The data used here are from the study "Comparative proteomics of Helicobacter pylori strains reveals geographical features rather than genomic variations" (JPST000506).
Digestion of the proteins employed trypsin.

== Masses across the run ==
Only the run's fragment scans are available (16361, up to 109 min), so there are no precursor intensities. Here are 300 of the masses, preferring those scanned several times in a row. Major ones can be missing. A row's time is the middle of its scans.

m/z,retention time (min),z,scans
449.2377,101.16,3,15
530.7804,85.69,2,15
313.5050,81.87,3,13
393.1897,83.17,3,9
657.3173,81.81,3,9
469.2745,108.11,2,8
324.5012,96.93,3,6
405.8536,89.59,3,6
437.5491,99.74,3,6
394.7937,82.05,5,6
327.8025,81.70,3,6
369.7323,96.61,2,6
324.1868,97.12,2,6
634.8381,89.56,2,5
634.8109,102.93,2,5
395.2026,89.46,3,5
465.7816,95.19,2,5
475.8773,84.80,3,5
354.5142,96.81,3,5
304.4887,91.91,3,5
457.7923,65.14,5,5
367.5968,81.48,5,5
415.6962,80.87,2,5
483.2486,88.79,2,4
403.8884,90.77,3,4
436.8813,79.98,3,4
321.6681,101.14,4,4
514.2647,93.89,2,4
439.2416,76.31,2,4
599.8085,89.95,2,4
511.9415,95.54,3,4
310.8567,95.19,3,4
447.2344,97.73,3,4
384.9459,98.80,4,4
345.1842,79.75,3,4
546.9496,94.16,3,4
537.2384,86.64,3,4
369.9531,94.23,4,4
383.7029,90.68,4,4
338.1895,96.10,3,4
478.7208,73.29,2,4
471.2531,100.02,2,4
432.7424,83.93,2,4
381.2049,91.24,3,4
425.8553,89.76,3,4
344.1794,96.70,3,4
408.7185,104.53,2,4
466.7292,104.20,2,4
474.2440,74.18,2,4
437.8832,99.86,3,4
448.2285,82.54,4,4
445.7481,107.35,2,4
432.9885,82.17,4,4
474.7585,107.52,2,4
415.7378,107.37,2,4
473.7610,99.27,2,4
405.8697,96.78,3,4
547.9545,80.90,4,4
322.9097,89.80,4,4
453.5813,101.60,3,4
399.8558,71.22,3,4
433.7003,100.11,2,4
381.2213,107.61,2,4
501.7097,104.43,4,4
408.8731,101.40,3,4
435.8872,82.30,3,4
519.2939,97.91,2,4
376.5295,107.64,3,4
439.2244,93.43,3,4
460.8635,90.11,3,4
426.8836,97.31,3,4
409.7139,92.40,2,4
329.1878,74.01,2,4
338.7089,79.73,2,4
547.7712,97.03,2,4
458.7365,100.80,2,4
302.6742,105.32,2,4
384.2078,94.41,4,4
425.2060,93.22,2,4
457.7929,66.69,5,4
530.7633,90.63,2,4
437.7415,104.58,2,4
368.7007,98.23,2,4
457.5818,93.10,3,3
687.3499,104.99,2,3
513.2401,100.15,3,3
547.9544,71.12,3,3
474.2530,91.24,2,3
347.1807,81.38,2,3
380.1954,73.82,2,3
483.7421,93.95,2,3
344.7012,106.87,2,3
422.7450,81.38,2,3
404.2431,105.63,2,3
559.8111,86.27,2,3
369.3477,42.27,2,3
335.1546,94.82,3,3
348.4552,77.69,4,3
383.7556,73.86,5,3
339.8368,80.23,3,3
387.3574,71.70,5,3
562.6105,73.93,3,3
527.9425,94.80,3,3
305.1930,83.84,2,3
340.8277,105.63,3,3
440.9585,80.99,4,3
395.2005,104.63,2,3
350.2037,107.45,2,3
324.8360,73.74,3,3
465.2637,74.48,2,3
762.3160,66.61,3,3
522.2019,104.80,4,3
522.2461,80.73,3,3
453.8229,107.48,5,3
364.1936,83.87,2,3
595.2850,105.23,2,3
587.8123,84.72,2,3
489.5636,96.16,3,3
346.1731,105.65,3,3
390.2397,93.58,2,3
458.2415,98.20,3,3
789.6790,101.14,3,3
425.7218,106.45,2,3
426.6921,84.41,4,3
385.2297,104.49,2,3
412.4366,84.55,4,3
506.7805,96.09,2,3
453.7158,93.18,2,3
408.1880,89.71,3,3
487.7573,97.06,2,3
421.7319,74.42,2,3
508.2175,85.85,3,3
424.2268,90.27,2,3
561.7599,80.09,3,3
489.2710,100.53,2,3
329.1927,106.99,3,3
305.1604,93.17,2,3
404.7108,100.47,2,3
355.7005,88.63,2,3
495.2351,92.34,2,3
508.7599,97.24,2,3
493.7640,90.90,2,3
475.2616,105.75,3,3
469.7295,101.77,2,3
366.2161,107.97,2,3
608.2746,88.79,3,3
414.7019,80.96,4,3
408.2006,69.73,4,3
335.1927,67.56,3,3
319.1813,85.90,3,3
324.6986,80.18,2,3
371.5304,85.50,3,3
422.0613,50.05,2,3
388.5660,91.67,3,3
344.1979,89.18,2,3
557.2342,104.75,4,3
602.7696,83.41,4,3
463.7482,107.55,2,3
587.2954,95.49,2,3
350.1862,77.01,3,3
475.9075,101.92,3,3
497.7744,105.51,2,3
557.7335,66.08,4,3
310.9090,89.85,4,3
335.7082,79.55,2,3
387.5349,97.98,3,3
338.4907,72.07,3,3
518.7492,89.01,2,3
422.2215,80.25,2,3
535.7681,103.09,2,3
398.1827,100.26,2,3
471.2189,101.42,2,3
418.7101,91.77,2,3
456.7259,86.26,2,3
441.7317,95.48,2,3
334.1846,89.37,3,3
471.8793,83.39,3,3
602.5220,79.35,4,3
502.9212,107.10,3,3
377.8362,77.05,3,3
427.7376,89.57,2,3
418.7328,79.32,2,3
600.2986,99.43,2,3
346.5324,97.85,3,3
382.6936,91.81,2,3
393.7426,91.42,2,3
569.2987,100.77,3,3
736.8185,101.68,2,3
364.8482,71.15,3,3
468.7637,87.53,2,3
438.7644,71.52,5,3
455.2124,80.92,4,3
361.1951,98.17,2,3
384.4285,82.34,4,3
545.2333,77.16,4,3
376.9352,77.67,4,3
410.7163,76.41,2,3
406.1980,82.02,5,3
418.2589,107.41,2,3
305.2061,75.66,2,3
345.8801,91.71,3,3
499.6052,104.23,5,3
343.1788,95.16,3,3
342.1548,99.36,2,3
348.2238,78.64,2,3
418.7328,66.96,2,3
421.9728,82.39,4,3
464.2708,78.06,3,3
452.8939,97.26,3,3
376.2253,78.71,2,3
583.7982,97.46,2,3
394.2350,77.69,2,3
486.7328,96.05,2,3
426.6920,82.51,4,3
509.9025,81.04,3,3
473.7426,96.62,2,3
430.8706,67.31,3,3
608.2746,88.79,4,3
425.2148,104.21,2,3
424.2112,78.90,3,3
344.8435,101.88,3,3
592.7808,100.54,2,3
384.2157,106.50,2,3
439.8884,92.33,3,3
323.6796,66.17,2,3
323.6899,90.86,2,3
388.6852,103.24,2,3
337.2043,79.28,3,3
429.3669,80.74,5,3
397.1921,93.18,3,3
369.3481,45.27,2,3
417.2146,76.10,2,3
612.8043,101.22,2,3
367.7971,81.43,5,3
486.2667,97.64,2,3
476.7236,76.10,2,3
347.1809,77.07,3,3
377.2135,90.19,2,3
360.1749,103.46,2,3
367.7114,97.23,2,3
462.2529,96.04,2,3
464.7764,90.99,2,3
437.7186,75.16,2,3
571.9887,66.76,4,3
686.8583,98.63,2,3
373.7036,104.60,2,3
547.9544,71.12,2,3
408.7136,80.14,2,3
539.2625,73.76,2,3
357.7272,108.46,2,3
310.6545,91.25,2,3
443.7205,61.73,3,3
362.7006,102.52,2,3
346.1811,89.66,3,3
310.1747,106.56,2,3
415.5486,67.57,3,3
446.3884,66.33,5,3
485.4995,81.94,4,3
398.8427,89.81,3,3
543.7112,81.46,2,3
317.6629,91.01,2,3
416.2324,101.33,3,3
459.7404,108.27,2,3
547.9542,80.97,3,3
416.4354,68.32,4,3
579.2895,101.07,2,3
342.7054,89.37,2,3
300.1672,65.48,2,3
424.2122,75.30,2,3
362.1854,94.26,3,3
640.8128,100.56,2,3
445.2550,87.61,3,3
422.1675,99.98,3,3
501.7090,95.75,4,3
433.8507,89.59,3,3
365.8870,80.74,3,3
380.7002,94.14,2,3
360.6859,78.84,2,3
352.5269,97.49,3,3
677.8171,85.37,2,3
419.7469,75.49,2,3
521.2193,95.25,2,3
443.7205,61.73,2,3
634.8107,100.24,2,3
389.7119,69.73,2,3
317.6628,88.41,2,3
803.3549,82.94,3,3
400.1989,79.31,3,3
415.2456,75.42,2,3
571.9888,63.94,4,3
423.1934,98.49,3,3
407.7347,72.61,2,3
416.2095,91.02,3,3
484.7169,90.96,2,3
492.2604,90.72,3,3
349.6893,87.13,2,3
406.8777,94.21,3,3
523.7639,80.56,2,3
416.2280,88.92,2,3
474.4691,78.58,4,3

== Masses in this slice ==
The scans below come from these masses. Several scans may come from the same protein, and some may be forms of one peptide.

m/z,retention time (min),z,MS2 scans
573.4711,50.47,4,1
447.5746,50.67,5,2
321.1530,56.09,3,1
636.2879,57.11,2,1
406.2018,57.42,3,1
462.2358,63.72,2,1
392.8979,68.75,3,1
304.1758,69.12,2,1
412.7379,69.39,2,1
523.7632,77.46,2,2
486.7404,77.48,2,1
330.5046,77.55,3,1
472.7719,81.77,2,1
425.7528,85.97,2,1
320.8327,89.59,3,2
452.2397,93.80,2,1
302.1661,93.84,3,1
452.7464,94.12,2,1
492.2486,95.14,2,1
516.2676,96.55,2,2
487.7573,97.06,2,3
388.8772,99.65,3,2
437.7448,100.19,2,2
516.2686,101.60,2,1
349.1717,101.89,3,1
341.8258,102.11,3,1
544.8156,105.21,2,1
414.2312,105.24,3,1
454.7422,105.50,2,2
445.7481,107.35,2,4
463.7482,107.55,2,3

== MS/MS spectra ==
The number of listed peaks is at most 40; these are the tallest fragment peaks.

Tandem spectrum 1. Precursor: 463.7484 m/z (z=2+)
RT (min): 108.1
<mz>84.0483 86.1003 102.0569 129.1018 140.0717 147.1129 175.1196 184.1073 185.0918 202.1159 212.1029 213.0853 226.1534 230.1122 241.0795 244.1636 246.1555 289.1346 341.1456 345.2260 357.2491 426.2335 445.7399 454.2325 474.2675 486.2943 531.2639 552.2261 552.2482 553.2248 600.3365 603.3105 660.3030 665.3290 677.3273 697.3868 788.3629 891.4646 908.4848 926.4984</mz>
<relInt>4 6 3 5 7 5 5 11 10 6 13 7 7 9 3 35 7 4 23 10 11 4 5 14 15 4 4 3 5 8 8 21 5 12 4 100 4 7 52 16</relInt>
Peak identities:
y1 +K	147.1129
y2 +P	244.1636
y3 +L	357.2491
y4 +E	486.2943
y5 +N	600.3365
y6 +P	697.3868
b2 +QT	230.1122
y1-H2O	129.1018
y2-H2O	226.1534
b2-H2O	212.1029
b2-NH3	213.0853
b5-H2O	552.2482
b5-NH3	553.2248
b6-H2O	665.3290
a2	202.1159
precursor	926.4984
PNE internal	341.1456
PNEL internal	454.2325
Putative IDs:
  QTPNELPK (firm, 99%)

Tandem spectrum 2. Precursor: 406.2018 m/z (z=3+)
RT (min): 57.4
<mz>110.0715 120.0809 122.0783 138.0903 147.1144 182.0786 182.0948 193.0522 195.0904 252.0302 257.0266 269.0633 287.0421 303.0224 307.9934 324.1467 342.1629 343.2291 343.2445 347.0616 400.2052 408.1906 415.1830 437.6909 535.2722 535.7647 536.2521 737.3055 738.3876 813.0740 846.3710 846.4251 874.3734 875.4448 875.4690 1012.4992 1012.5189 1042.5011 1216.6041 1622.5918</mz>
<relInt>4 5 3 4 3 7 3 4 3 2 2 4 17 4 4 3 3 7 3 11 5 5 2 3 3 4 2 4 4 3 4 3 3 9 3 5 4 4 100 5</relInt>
Peak identities:
y1 +K	147.1144
y3 +PV	343.2291
y7	738.3876
y8 +H	875.4448
y9 +H	1012.4992
y10++ +G	535.2722
b3 +FGH	342.1629
b7	737.3055
b8 +H	874.3734
b8++	437.6909
b3-H2O	324.1467
a8	846.3710
precursor-H2O+++	400.2052
precursor	1216.6041
imm(H)	110.0715
imm(F)	120.0809
Putative IDs:
  FGHHGSNHPVK (firm, 99%)

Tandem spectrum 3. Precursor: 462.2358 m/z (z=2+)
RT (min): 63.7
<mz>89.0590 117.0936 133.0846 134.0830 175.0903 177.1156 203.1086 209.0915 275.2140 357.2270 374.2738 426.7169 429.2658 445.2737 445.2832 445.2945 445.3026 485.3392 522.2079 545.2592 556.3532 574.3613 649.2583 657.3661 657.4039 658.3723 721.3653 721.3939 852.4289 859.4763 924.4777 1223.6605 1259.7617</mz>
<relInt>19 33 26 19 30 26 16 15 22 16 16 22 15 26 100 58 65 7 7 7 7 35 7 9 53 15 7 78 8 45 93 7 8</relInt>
Peak identities:
y3 +VKK	374.2738
y5 +EA	574.3613
y6 +M[+15.9949]	721.3939
y7 +M	852.4289
y7++	426.7169
b6	649.2583
y5-H2O	556.3532
a2	175.0903
Putative IDs:
  AMM[+15.9949]EAVKK (firm, 99%)

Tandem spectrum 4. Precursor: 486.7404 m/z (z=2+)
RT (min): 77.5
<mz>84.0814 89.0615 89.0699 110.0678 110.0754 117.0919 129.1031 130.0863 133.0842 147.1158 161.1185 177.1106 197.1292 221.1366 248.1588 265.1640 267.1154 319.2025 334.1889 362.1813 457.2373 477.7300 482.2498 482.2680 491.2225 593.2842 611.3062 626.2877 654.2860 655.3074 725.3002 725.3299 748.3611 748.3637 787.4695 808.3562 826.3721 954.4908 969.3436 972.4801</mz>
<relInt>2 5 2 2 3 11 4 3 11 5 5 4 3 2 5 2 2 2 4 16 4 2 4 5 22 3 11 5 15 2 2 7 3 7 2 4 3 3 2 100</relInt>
Peak identities:
y2 +TK	248.1588
y3 +A	319.2025
y4 +Y	482.2680
y5 +E	611.3062
y6 +H	748.3637
b3 +[-17.0265]-QLH	362.1813
b4 +E	491.2225
b5 +Y	654.2860
b6 +A	725.3299
b7 +T	826.3721
y1-H2O	129.1031
y1-NH3	130.0863
y5-H2O	593.2842
b7-H2O	808.3562
a2	197.1292
a3	334.1889
precursor-H2O++	477.7300
precursor	972.4801
imm(K-NH3)	84.0814
Putative IDs:
  [-17.0265]-QLHEYATK (firm, 99%)

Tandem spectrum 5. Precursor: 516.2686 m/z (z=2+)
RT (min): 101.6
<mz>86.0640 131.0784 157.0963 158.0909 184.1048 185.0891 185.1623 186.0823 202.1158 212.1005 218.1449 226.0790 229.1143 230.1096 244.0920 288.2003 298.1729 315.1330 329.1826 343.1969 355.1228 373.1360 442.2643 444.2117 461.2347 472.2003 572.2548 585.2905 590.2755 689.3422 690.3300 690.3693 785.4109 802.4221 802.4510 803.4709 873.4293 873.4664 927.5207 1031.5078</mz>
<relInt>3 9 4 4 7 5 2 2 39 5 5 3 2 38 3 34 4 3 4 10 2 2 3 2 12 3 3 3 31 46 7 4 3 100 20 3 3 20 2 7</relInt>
Peak identities:
y4	461.2347
y5 +E	590.2755
y6 +V	689.3422
y7 +L	802.4221
y8 +A	873.4664
b2 +[+57.0215]-TA	230.1096
b3 +L	343.1969
b4 +V	442.2643
y3-H2O	329.1826
y4-NH3	444.2117
y7-NH3	785.4109
b2-H2O	212.1005
a2	202.1158
EN-H2O internal	226.0790
EN internal	244.0920
ENE-H2O internal	355.1228
ENE internal	373.1360
VENE internal	472.2003
Putative IDs:
  [+57.0215]-TALVENEAK (fair, 80%)

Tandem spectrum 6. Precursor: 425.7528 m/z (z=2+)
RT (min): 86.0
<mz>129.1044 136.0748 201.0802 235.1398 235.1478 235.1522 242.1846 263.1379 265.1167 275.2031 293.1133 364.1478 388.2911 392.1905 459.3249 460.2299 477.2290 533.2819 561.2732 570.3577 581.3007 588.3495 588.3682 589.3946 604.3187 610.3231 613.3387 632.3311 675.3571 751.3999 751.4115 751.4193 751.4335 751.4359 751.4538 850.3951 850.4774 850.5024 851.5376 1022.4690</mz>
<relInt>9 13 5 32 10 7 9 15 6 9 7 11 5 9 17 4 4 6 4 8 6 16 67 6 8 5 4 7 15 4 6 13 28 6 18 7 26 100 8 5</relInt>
Peak identities:
y2 +KK	275.2031
y3 +L	388.2911
y4 +A	459.3249
y5 +E	588.3682
y6 +Y	751.4359
b2 +VY	263.1379
y5-H2O	570.3577
a2	235.1478
precursor	850.5024
YEA internal	364.1478
YEAL internal	477.2290
imm(Y)	136.0748
Putative IDs:
  VYEALKK (firm, 99%)

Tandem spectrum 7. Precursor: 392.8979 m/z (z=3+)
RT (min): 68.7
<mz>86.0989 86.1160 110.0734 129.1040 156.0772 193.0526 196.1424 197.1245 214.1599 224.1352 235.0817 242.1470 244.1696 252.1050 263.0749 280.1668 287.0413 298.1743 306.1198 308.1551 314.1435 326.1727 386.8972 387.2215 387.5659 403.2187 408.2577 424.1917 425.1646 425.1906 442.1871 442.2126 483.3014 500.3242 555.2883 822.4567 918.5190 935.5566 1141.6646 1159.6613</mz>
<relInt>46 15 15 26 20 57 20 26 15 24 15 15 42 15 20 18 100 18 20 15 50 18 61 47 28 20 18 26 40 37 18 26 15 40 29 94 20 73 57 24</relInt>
Peak identities:
y2 +PK	244.1696
y4 +QK	500.3242
y7 +ANH	822.4567
y8 +I	935.5566
b2 +QL	242.1470
b7++	403.2187
y1-H2O	129.1040
y4-NH3	483.3014
y8-NH3	918.5190
b2-H2O	224.1352
b4-H2O	408.2577
precursor-H2O+++	386.8972
precursor-NH3+++	387.2215
imm(L/I)	86.0989
imm(H)	110.0734
Putative IDs:
  QLIANHQKPK (good, 95%)

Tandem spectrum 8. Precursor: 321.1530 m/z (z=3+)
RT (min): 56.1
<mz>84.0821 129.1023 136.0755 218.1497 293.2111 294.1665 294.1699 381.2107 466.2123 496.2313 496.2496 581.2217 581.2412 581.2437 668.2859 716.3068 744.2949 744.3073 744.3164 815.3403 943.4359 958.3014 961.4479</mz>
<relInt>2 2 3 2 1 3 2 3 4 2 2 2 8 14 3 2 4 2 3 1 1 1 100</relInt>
Peak identities:
y2 +AK	218.1497
y3 +Y	381.2107
y4 +D	496.2313
y6 +GD	668.2859
b2 +RH	294.1665
b4 +GD	466.2123
b5 +D	581.2437
b6 +Y	744.3073
b7 +A	815.3403
y1-H2O	129.1023
a6	716.3068
precursor	961.4479
imm(Y)	136.0755
Putative IDs:
  RHGDDYAK (firm, 99%)

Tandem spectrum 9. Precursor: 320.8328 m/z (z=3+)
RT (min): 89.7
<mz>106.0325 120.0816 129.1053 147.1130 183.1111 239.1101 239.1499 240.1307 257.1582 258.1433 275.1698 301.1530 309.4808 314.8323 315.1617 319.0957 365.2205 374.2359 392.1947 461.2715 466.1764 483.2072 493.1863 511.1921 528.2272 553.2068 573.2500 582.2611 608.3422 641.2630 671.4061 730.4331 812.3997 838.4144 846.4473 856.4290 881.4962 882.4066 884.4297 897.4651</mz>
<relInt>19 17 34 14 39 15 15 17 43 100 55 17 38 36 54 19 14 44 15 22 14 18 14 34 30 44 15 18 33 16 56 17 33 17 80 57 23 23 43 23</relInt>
Peak identities:
y1 +K	147.1130
y2 +Q	275.1698
y3 +V	374.2359
y4 +S	461.2715
y5 +F	608.3422
y7 +TH	846.4473
y2-NH3	258.1433
precursor-H2O+++	314.8323
precursor-NH3+++	315.1617
imm(F)	120.0816
Putative IDs:
  NTHFSVQK (firm, 99%)

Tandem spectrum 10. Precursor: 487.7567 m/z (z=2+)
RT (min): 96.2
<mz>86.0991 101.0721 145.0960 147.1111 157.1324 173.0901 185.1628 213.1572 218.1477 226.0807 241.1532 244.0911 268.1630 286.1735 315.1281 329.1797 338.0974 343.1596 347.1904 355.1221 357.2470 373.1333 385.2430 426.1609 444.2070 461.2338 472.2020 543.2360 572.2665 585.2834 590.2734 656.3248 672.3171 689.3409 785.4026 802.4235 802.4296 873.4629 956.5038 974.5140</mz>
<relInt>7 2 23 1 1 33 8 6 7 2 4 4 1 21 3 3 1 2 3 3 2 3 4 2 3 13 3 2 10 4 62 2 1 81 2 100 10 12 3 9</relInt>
Peak identities:
y1 +K	147.1111
y2 +A	218.1477
y3 +E	347.1904
y4 +N	461.2338
y5 +E	590.2734
y6 +V	689.3409
y7 +L	802.4296
y8 +A	873.4629
b2 +TA	173.0901
b3 +L	286.1735
b4 +V	385.2430
y3-H2O	329.1797
y4-NH3	444.2070
y5-H2O	572.2665
y6-NH3	672.3171
y7-NH3	785.4026
b3-H2O	268.1630
a2	145.0960
a4	357.2470
precursor	974.5140
LV-CO internal	185.1628
LV internal	213.1572
EN-H2O internal	226.0807
EN internal	244.0911
NEA internal	315.1281
VEN internal	343.1596
ENE-H2O internal	355.1221
ENE internal	373.1333
VENE internal	472.2020
Putative IDs:
  TALVENEAK (firm, 99%)

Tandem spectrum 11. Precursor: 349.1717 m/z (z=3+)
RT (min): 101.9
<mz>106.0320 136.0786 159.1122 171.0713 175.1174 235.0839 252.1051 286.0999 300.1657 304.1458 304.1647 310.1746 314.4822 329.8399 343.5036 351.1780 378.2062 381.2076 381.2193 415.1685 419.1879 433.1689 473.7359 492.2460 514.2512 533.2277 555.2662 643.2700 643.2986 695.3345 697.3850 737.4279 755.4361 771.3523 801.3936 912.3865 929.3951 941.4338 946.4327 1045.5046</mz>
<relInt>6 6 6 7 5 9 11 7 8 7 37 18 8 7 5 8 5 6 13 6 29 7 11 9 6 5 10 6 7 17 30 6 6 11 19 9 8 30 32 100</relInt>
Peak identities:
y1 +R	175.1174
y2 +E	304.1647
y3 +D	419.1879
y5 +YI	695.3345
y7 +NH	946.4327
b3 +VNH	351.1780
y7-NH3	929.3951
precursor-NH3+++	343.5036
precursor	1045.5046
NHY internal	415.1685
imm(Y)	136.0786
Putative IDs:
  VNHYIDER (good, 85%)

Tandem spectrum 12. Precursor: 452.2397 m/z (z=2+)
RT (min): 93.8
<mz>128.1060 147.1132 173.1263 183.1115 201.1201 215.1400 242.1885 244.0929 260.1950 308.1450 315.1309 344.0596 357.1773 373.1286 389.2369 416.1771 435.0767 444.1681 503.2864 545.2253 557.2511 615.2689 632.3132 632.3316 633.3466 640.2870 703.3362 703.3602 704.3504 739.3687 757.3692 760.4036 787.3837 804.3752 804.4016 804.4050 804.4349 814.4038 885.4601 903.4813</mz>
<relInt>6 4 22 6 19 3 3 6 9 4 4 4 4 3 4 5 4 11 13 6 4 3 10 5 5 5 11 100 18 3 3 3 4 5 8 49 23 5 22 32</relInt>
Peak identities:
y1 +K	147.1132
y2 +I	260.1950
y3 +E	389.2369
y4 +N	503.2864
y5 +E	632.3316
y6 +A	703.3602
y7 +T	804.4050
b2 +VT	201.1201
b7	757.3692
y7-NH3	787.3837
b2-H2O	183.1115
b7-H2O	739.3687
a2	173.1263
EN internal	244.0929
AEN internal	315.1309
NEI internal	357.1773
TAEN internal	416.1771
AENE internal	444.1681
Putative IDs:
  VTAENEIK (firm, 99%)

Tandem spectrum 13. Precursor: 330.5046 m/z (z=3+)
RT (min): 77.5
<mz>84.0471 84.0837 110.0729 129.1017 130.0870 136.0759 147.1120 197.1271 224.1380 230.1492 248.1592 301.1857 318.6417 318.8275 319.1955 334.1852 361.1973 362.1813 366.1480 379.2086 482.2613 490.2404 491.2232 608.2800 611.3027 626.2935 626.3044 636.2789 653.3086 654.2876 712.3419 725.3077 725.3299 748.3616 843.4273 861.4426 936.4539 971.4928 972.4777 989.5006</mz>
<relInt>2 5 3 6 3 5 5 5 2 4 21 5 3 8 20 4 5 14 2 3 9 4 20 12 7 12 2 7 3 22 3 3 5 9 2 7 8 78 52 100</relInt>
Relative to scan 4, this peptide measures about 17.03 Da heavier. Shared peaks include scan 4's y2, y3, y4, y5 and y6. Moved by the same mass: scan 4's b3 to 379.2086.
Peak identities:
y1 +K	147.1120
y2 +T	248.1592
y3 +A	319.1955
y4 +Y	482.2613
y5 +E	611.3027
y6 +H	748.3616
y7 +L	861.4426
b3 +QLH	379.2086
y1-H2O	129.1017
y1-NH3	130.0870
y2-H2O	230.1492
y3-H2O	301.1857
y7-H2O	843.4273
b2-H2O	224.1380
b3-H2O	361.1973
b3-NH3	362.1813
b4-H2O	490.2404
b4-NH3	491.2232
b5-H2O	653.3086
b5-NH3	654.2876
b6-NH3	725.3299
precursor	989.5006
imm(H)	110.0729
imm(Y)	136.0759
Putative IDs:
  QLHEYATK (firm, 99%)

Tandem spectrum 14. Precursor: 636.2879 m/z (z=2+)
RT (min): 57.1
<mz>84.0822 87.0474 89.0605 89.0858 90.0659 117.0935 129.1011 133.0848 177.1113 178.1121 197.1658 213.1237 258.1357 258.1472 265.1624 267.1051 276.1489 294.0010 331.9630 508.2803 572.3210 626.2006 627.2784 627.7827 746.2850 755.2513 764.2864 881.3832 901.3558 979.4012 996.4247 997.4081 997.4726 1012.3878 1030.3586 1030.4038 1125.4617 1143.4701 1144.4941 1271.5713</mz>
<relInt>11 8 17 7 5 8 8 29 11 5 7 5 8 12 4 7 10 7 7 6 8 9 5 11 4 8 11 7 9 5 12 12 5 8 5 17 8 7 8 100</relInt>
Peak identities:
y2 +EK	276.1489
y6	764.2864
y7 +H	901.3558
y8 +E	1030.4038
y9 +I	1143.4701
b4	508.2803
b7 +EED	881.3832
b8 +D	996.4247
b9 +E	1125.4617
y1-H2O	129.1011
y2-H2O	258.1472
y6-H2O	746.2850
y8-H2O	1012.3878
b8-NH3	979.4012
precursor-H2O++	627.2784
precursor-NH3++	627.7827
precursor	1271.5713
Putative IDs:
  KIEHEEDDEK (firm, 99%)

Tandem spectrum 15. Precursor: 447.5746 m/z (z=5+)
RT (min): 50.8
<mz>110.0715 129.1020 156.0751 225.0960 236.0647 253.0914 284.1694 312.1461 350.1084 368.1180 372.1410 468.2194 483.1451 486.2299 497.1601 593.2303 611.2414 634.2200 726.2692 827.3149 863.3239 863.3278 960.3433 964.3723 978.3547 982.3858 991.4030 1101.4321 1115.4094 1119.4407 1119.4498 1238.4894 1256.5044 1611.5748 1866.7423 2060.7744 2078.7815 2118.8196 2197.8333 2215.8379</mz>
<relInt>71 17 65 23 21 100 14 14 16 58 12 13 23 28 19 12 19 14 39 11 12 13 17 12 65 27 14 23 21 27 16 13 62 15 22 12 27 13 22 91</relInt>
Peak identities:
y1 +H	156.0751
y2 +K	284.1694
y4 +SD	486.2299
y5++ +H	312.1461
y8 +DED	982.3858
y9 +H	1119.4407
y10 +H	1256.5044
y15	1866.7423
y17 +HD	2118.8196
b2 +DH	253.0914
b3 +D	368.1180
b4 +D	483.1451
b5 +K	611.2414
b6 +D	726.2692
b7 +H	863.3278
b8 +D	978.3547
b9 +H	1115.4094
b13	1611.5748
b17	2078.7815
y4-H2O	468.2194
y8-H2O	964.3723
y9-H2O	1101.4321
y10-H2O	1238.4894
b3-H2O	350.1084
b5-H2O	593.2303
b8-H2O	960.3433
b17-H2O	2060.7744
a2	225.0960
HDED internal	497.1601
imm(H)	110.0715
Putative IDs:
  DHDDKDHDHHDEDHSDKH (firm, 99%)

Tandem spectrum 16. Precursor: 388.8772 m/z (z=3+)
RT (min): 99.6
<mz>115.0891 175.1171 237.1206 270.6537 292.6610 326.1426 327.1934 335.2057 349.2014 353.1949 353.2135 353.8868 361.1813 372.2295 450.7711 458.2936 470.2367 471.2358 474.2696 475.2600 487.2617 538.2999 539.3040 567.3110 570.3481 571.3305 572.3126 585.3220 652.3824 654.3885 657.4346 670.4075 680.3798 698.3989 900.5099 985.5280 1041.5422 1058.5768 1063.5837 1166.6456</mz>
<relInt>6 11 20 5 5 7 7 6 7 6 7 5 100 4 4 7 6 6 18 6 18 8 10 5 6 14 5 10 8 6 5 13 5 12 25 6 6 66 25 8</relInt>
Peak identities:
y4	458.2936
y6 +AK	657.4346
y8 +DQ	900.5099
y9 +Y	1063.5837
a2	237.1206
Putative IDs:
  TYDQAKPTIK (tentative, 55%)

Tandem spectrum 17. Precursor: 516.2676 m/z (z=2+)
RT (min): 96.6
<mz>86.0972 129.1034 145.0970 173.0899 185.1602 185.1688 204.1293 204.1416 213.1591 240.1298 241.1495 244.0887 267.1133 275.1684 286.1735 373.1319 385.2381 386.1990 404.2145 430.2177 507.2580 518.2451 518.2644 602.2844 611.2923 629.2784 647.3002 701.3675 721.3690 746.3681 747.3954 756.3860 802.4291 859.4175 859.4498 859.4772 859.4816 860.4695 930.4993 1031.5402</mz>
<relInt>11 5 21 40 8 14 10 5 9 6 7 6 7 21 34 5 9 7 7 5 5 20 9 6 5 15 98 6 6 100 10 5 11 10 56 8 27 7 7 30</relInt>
Compared with scan 10, the neutral mass is about 57.02 Da heavier. Recurring here: scan 10's b2, b3 and b4. Shifted by that mass: scan 10's y2 to 275.1684, y3 to 404.2145, y4 to 518.2644, y5 to 647.3002, y6 to 746.3681.
Peak identities:
y2 +AK[+57.0215]	275.1684
y3 +E	404.2145
y4 +N	518.2644
y5 +E	647.3002
y6 +V	746.3681
y7 +L	859.4498
y8 +A	930.4993
b2 +TA	173.0899
b3 +L	286.1735
b4 +V	385.2381
y3-H2O	386.1990
y5-H2O	629.2784
b6-NH3	611.2923
a2	145.0970
precursor-H2O++	507.2580
precursor	1031.5402
LV internal	213.1591
ENE internal	373.1319
imm(L/I)	86.0972
Putative IDs:
  TALVENEAK[+57.0215] (tentative, 50%)
  TALVENE[+57.0215]AK (speculative, 15%)

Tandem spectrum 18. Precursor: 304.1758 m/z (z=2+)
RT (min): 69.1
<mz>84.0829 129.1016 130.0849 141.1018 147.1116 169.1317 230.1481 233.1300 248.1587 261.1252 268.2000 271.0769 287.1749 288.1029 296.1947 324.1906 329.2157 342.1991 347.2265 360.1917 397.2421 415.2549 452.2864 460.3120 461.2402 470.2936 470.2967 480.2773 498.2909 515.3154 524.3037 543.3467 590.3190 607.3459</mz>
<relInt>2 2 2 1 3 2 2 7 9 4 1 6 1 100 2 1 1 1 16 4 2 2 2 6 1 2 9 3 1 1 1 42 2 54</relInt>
Peak identities: none made
Putative IDs: not identified

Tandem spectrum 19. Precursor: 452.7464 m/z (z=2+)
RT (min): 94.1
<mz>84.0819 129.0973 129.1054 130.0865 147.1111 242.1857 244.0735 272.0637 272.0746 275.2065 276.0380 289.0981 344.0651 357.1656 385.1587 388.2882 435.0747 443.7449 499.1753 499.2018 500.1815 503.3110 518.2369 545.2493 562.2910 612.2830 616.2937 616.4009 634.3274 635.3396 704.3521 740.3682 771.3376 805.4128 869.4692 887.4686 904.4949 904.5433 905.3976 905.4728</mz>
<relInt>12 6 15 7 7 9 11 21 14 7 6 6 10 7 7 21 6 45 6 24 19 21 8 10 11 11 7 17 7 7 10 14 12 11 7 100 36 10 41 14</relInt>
Peak identities:
y1 +K	147.1111
y2 +K	275.2065
y3 +L	388.2882
y4 +D	503.3110
y5 +L	616.4009
b2 +QC[+57.0215]	289.0981
y1-NH3	130.0865
b2-NH3	272.0746
b3-NH3	385.1587
b4-H2O	499.2018
b4-NH3	500.1815
b5-H2O	612.2830
b6-H2O	740.3682
precursor-H2O++	443.7449
Putative IDs:
  QC[+57.0215]LDLKK (firm, 99%)

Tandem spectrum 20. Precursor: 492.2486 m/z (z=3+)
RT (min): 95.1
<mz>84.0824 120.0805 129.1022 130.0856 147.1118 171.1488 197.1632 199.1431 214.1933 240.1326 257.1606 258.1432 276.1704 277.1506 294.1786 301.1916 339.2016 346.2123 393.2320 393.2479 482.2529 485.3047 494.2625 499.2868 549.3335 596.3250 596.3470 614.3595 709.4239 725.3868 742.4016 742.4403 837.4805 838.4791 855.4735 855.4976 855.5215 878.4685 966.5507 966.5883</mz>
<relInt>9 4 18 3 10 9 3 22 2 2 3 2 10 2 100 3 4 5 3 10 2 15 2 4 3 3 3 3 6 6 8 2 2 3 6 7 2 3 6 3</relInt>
Peak identities: none made
Putative IDs: none found

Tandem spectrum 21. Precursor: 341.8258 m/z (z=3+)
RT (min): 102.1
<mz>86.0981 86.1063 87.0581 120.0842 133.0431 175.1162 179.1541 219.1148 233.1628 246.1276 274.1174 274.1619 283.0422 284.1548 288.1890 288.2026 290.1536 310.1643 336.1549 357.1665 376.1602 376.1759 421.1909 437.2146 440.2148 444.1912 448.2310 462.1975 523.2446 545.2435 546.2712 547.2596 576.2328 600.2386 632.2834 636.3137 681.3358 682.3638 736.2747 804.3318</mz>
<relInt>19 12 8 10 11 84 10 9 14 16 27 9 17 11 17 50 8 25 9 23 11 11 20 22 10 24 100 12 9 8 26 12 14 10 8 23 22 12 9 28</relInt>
Peak identities:
y1 +R	175.1162
y2 +I	288.2026
y3 +C[+57.0215]	448.2310
b2 +IC[+57.0215]	274.1174
b4 +TS	462.1975
b5 +N	576.2328
b6 +C[+57.0215]	736.2747
y4-NH3	545.2435
y5-NH3	632.2834
b4-H2O	444.1912
a2	246.1276
precursor-NH3+++	336.1549
imm(L/I)	86.0981
imm(C(cam))	133.0431
Putative IDs:
  IC[+57.0215]TSNC[+57.0215]IR (good, 95%)

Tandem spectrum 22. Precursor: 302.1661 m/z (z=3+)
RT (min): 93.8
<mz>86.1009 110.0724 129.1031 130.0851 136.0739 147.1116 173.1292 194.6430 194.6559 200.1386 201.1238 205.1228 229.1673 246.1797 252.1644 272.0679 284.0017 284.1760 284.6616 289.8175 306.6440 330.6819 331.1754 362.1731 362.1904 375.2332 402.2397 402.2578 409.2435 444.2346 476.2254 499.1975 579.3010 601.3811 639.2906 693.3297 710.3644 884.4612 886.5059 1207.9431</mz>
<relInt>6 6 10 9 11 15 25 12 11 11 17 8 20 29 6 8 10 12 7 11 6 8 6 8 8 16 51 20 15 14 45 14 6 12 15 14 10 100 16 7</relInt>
Peak identities:
y1 +K	147.1116
y4++ +DLK	252.1644
y1-H2O	129.1031
y1-NH3	130.0851
b2-NH3	272.0679
b4-H2O	499.1975
Putative IDs:
  QC[+57.0215]LDLKK (good, 90%)

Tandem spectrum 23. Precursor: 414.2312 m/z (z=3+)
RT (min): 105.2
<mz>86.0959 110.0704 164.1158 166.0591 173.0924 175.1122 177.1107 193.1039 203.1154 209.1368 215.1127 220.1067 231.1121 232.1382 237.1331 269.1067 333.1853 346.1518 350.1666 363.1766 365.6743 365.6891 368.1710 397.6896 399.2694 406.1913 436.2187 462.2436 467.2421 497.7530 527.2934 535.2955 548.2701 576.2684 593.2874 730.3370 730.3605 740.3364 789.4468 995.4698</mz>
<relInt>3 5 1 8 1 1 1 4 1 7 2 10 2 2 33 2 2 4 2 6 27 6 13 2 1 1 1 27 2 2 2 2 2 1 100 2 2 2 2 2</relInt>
Peak identities: none made
Putative IDs: no peptide assigned

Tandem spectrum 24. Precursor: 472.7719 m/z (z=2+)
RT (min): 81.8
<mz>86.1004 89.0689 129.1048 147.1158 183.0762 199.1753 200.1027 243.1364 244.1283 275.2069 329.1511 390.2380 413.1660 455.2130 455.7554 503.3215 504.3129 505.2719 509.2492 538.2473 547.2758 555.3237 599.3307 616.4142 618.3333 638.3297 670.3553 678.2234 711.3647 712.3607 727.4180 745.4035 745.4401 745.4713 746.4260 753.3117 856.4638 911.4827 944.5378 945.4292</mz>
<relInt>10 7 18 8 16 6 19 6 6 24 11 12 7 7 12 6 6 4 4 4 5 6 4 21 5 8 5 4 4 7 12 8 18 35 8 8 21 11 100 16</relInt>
Peak identities:
y1 +K	147.1158
y2 +K	275.2069
y3 +D	390.2380
y4 +I	503.3215
y5 +L	616.4142
y6 +E	745.4401
b2 +AQ	200.1027
b3 +E	329.1511
b5 +LI	555.3237
b6 +D	670.3553
y1-H2O	129.1048
y7-NH3	856.4638
b2-NH3	183.0762
Putative IDs:
  AQELIDKK (firm, 99%)

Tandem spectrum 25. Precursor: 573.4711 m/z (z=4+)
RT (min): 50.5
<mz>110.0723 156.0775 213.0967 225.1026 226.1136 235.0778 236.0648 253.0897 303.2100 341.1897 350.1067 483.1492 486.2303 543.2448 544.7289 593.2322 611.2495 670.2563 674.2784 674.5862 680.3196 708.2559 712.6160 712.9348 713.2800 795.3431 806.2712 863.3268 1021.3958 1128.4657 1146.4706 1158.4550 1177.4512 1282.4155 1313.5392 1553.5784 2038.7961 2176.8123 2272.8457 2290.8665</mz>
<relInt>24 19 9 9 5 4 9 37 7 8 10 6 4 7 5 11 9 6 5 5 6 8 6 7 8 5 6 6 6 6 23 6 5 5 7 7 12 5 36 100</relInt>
Peak identities:
y1 +H	156.0775
y2 +K[+57.0215]	341.1897
y4 +SD	543.2448
y5 +H	680.3196
y6 +D	795.3431
y10	1313.5392
y16	2038.7961
b2 +DH	253.0897
b4 +DD	483.1492
b5 +K	611.2495
b7 +DH	863.3268
b17+++	712.6160
y8-H2O	1021.3958
y9-H2O	1158.4550
b3-H2O	350.1067
b5-H2O	593.2322
b6-H2O	708.2559
a2	225.1026
imm(H)	110.0723
Putative IDs:
  DHDDKDHDHHDEDHSDK[+57.0215]H (speculative, 35%)
  DHDDKDHDHHDEDH[+57.0215]SDKH (speculative, 25%)
  DHDDKDHDHHDEDHSDKH[+57.0215] (speculative, 5%)

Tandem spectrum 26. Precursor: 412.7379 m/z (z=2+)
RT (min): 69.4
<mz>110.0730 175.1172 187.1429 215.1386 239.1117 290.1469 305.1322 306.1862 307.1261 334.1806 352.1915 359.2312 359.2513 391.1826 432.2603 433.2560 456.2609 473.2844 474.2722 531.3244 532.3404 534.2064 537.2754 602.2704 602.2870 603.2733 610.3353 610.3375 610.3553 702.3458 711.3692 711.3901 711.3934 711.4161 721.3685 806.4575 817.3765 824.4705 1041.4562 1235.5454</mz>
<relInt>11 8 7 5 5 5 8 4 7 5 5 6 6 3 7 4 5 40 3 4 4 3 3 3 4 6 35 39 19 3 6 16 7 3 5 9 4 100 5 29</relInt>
Peak identities:
y1 +R	175.1172
y4 +NAI	473.2844
y5 +H	610.3375
y6 +T	711.3901
b2 +LT	215.1386
b3 +H	352.1915
b5 +NA	537.2754
y4-NH3	456.2609
a2	187.1429
precursor	824.4705
imm(H)	110.0730
Putative IDs:
  LTHNAIR (firm, 98%)

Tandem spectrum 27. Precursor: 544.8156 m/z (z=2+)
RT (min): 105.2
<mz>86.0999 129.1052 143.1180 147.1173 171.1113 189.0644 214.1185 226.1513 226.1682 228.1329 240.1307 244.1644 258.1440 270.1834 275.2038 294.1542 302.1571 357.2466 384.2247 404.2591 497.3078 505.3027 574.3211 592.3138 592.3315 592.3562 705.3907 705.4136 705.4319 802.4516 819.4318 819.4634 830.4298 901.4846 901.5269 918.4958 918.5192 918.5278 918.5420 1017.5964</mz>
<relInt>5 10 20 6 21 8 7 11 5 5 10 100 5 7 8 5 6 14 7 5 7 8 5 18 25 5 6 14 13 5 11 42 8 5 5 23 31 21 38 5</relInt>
Peak identities:
y2 +KK	275.2038
y4 +TE	505.3027
y5 +S	592.3315
y6 +I	705.4136
y7 +N	819.4634
y8 +V	918.5278
y9 +V	1017.5964
b2 +AV	171.1113
b3 +V	270.1834
b4 +N	384.2247
b5 +I	497.3078
y5-H2O	574.3211
y8-NH3	901.4846
a2	143.1180
Putative IDs:
  AVVNISTEKK (firm, 99%)

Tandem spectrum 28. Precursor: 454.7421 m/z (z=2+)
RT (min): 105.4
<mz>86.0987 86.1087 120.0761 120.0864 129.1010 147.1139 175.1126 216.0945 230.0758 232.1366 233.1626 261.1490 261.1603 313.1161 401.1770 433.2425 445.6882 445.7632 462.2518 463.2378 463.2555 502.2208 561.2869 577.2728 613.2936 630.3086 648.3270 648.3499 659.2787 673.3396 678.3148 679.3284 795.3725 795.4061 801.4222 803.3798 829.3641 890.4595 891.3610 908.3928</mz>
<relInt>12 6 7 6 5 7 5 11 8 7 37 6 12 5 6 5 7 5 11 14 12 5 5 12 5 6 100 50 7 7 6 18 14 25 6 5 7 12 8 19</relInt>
Peak identities:
y1 +K	147.1139
y4 +NAT	433.2425
y6 +SQ	648.3270
y7 +F	795.4061
b2 +LF	261.1603
a2	233.1626
SQNA internal	401.1770
imm(L/I)	86.0987
Putative IDs:
  LFSQNATK (good, 95%)

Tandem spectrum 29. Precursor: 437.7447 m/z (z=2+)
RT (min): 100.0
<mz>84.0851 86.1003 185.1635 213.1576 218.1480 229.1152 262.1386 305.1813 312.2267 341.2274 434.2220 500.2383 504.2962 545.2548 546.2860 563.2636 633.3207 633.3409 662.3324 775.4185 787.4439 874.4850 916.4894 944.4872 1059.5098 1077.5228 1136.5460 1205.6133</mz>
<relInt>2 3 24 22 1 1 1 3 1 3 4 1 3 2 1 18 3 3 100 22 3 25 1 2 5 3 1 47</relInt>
Peak identities:
y2 +AK	218.1480
y3 +S	305.1813
y4 +E	434.2220
y5 +E	563.2636
y6 +V	662.3324
y7 +L	775.4185
b2 +VL	213.1576
b3 +V	312.2267
y5-H2O	545.2548
a2	185.1635
precursor	874.4850
VE internal	229.1152
Putative IDs:
  VLVEESAK (firm, 99%)

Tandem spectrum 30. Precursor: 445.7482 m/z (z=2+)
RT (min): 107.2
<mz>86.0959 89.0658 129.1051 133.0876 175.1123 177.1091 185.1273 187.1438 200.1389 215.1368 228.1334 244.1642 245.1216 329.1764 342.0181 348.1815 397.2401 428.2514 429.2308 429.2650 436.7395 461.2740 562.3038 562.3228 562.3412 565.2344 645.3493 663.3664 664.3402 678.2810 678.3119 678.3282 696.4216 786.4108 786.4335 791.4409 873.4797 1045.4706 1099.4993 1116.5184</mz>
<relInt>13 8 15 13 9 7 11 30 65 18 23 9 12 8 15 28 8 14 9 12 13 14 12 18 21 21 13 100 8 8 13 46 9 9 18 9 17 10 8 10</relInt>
Peak identities:
y3 +SNK	348.1815
y4 +I	461.2740
y5 +T	562.3228
y6 +T	663.3664
b2 +NL	228.1334
b3 +T	329.1764
y6-H2O	645.3493
a2	200.1389
precursor-H2O++	436.7395
LT-CO internal	187.1438
LT internal	215.1368
imm(L/I)	86.0959
Putative IDs:
  NLTTISNK (good, 95%)

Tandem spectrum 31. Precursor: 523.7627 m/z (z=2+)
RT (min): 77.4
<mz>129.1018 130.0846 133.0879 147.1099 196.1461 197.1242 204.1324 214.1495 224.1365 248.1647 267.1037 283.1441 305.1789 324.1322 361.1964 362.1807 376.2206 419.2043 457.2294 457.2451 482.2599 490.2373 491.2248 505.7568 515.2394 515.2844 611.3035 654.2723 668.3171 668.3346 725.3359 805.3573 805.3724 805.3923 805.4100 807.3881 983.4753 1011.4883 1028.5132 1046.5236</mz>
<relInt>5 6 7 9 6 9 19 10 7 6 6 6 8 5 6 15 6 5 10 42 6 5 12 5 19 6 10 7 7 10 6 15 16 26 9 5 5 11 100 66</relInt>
Peak identities:
y1 +K[+57.0215]	204.1324
y2 +T	305.1789
y3 +A	376.2206
y5 +EY	668.3171
y6 +H	805.3724
b2-H2O	224.1365
b3-H2O	361.1964
b3-NH3	362.1807
b4-H2O	490.2373
b4-NH3	491.2248
b5-NH3	654.2723
a2	214.1495
precursor-NH3++	515.2394
precursor	1046.5236
Putative IDs:
  QLHEYATK[+57.0215] (speculative, 15%)
  QLH[+57.0215]EYATK (speculative, 15%)
  QLHE[+57.0215]YATK (speculative, 10%)

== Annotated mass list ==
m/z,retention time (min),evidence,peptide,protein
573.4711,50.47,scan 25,DHDDKDHDHHDEDHSDK[+57.0215]H (only a guess),"DUF1104 domain-containing protein (A0A7K1P0Q4), if the peptide is right"
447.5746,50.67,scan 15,DHDDKDHDHHDEDHSDKH,DUF1104 domain-containing protein (A0A7K1P0Q4)
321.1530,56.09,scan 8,RHGDDYAK,HP_1588 (or a close relative)
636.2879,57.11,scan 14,KIEHEEDDEK,Lipoprotein (A0A7K1NZE9)
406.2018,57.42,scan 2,FGHHGSNHPVK,carA
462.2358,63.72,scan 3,AMM[+15.9949]EAVKK,HP_0175 (or a close relative)
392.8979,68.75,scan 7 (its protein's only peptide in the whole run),QLIANHQKPK,a variant or close relative of Potassium channel protein (A0A1V3A3V3) (rests on one peptide)
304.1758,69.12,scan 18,not assigned,-
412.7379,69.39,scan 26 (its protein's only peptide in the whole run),LTHNAIR,nuoD (rests on one peptide)
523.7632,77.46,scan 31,QLHEYATK[+57.0215] (only a guess),"DUF1104 domain-containing protein (A0A7K1P0Q4), if the peptide is right"
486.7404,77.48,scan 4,[-17.0265]-QLHEYATK,DUF1104 domain-containing protein (A0A7K1P0Q4)
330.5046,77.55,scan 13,QLHEYATK,DUF1104 domain-containing protein (A0A7K1P0Q4)
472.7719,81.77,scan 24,AQELIDKK,topA
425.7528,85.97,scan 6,VYEALKK,leuS
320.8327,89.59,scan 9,NTHFSVQK,HP_0956
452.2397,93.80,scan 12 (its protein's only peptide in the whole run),VTAENEIK,tatB (rests on one peptide)
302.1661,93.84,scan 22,QC[+57.0215]LDLKK,a variant or close relative of glk
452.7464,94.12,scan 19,QC[+57.0215]LDLKK,a variant or close relative of glk
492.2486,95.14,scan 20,not assigned,-
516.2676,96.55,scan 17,TALVENEAK[+57.0215] (uncertain),"HP_0175 (or a close relative), if the peptide is right"
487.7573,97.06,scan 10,TALVENEAK,HP_0175 (or a close relative)
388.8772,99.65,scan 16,TYDQAKPTIK (uncertain),"a variant or close relative of HP_0175, if the peptide is right"
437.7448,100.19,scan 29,VLVEESAK,edd
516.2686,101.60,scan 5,[+57.0215]-TALVENEAK (uncertain),"HP_0175 (or a close relative), if the peptide is right"
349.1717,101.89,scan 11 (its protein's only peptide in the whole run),VNHYIDER,Lytic transglycosylase (A0A4Y4WXM7) (rests on one peptide)
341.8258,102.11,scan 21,IC[+57.0215]TSNC[+57.0215]IR,nuoI
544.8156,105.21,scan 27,AVVNISTEKK,htrA
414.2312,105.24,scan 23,not assigned,-
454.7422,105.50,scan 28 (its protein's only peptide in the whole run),LFSQNATK,Osmoprotection protein (A0AAC8SAZ2) (rests on one peptide)
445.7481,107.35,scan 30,NLTTISNK,murG
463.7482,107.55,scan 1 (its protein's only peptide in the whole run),QTPNELPK,secG (rests on one peptide)

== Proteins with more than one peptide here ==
- Scans 3 and 10: 2 peptides of Putative peptidyl-prolyl cis-trans isomerase HP_0175 (HP_0175, P56112). These scans cover residues 88-96 and 108-115 of its 299 residues. Each could also come from a close relative. Scans 5, 16 and 17 may belong here too.
- Scans 4, 13 and 15: 2 peptides of DUF1104 domain-containing protein (F7218_05370, A0A7K1P0Q4). These scans cover residues 68-75 and 139-156 of its 156 residues. Scans 25 and 31 may belong here too.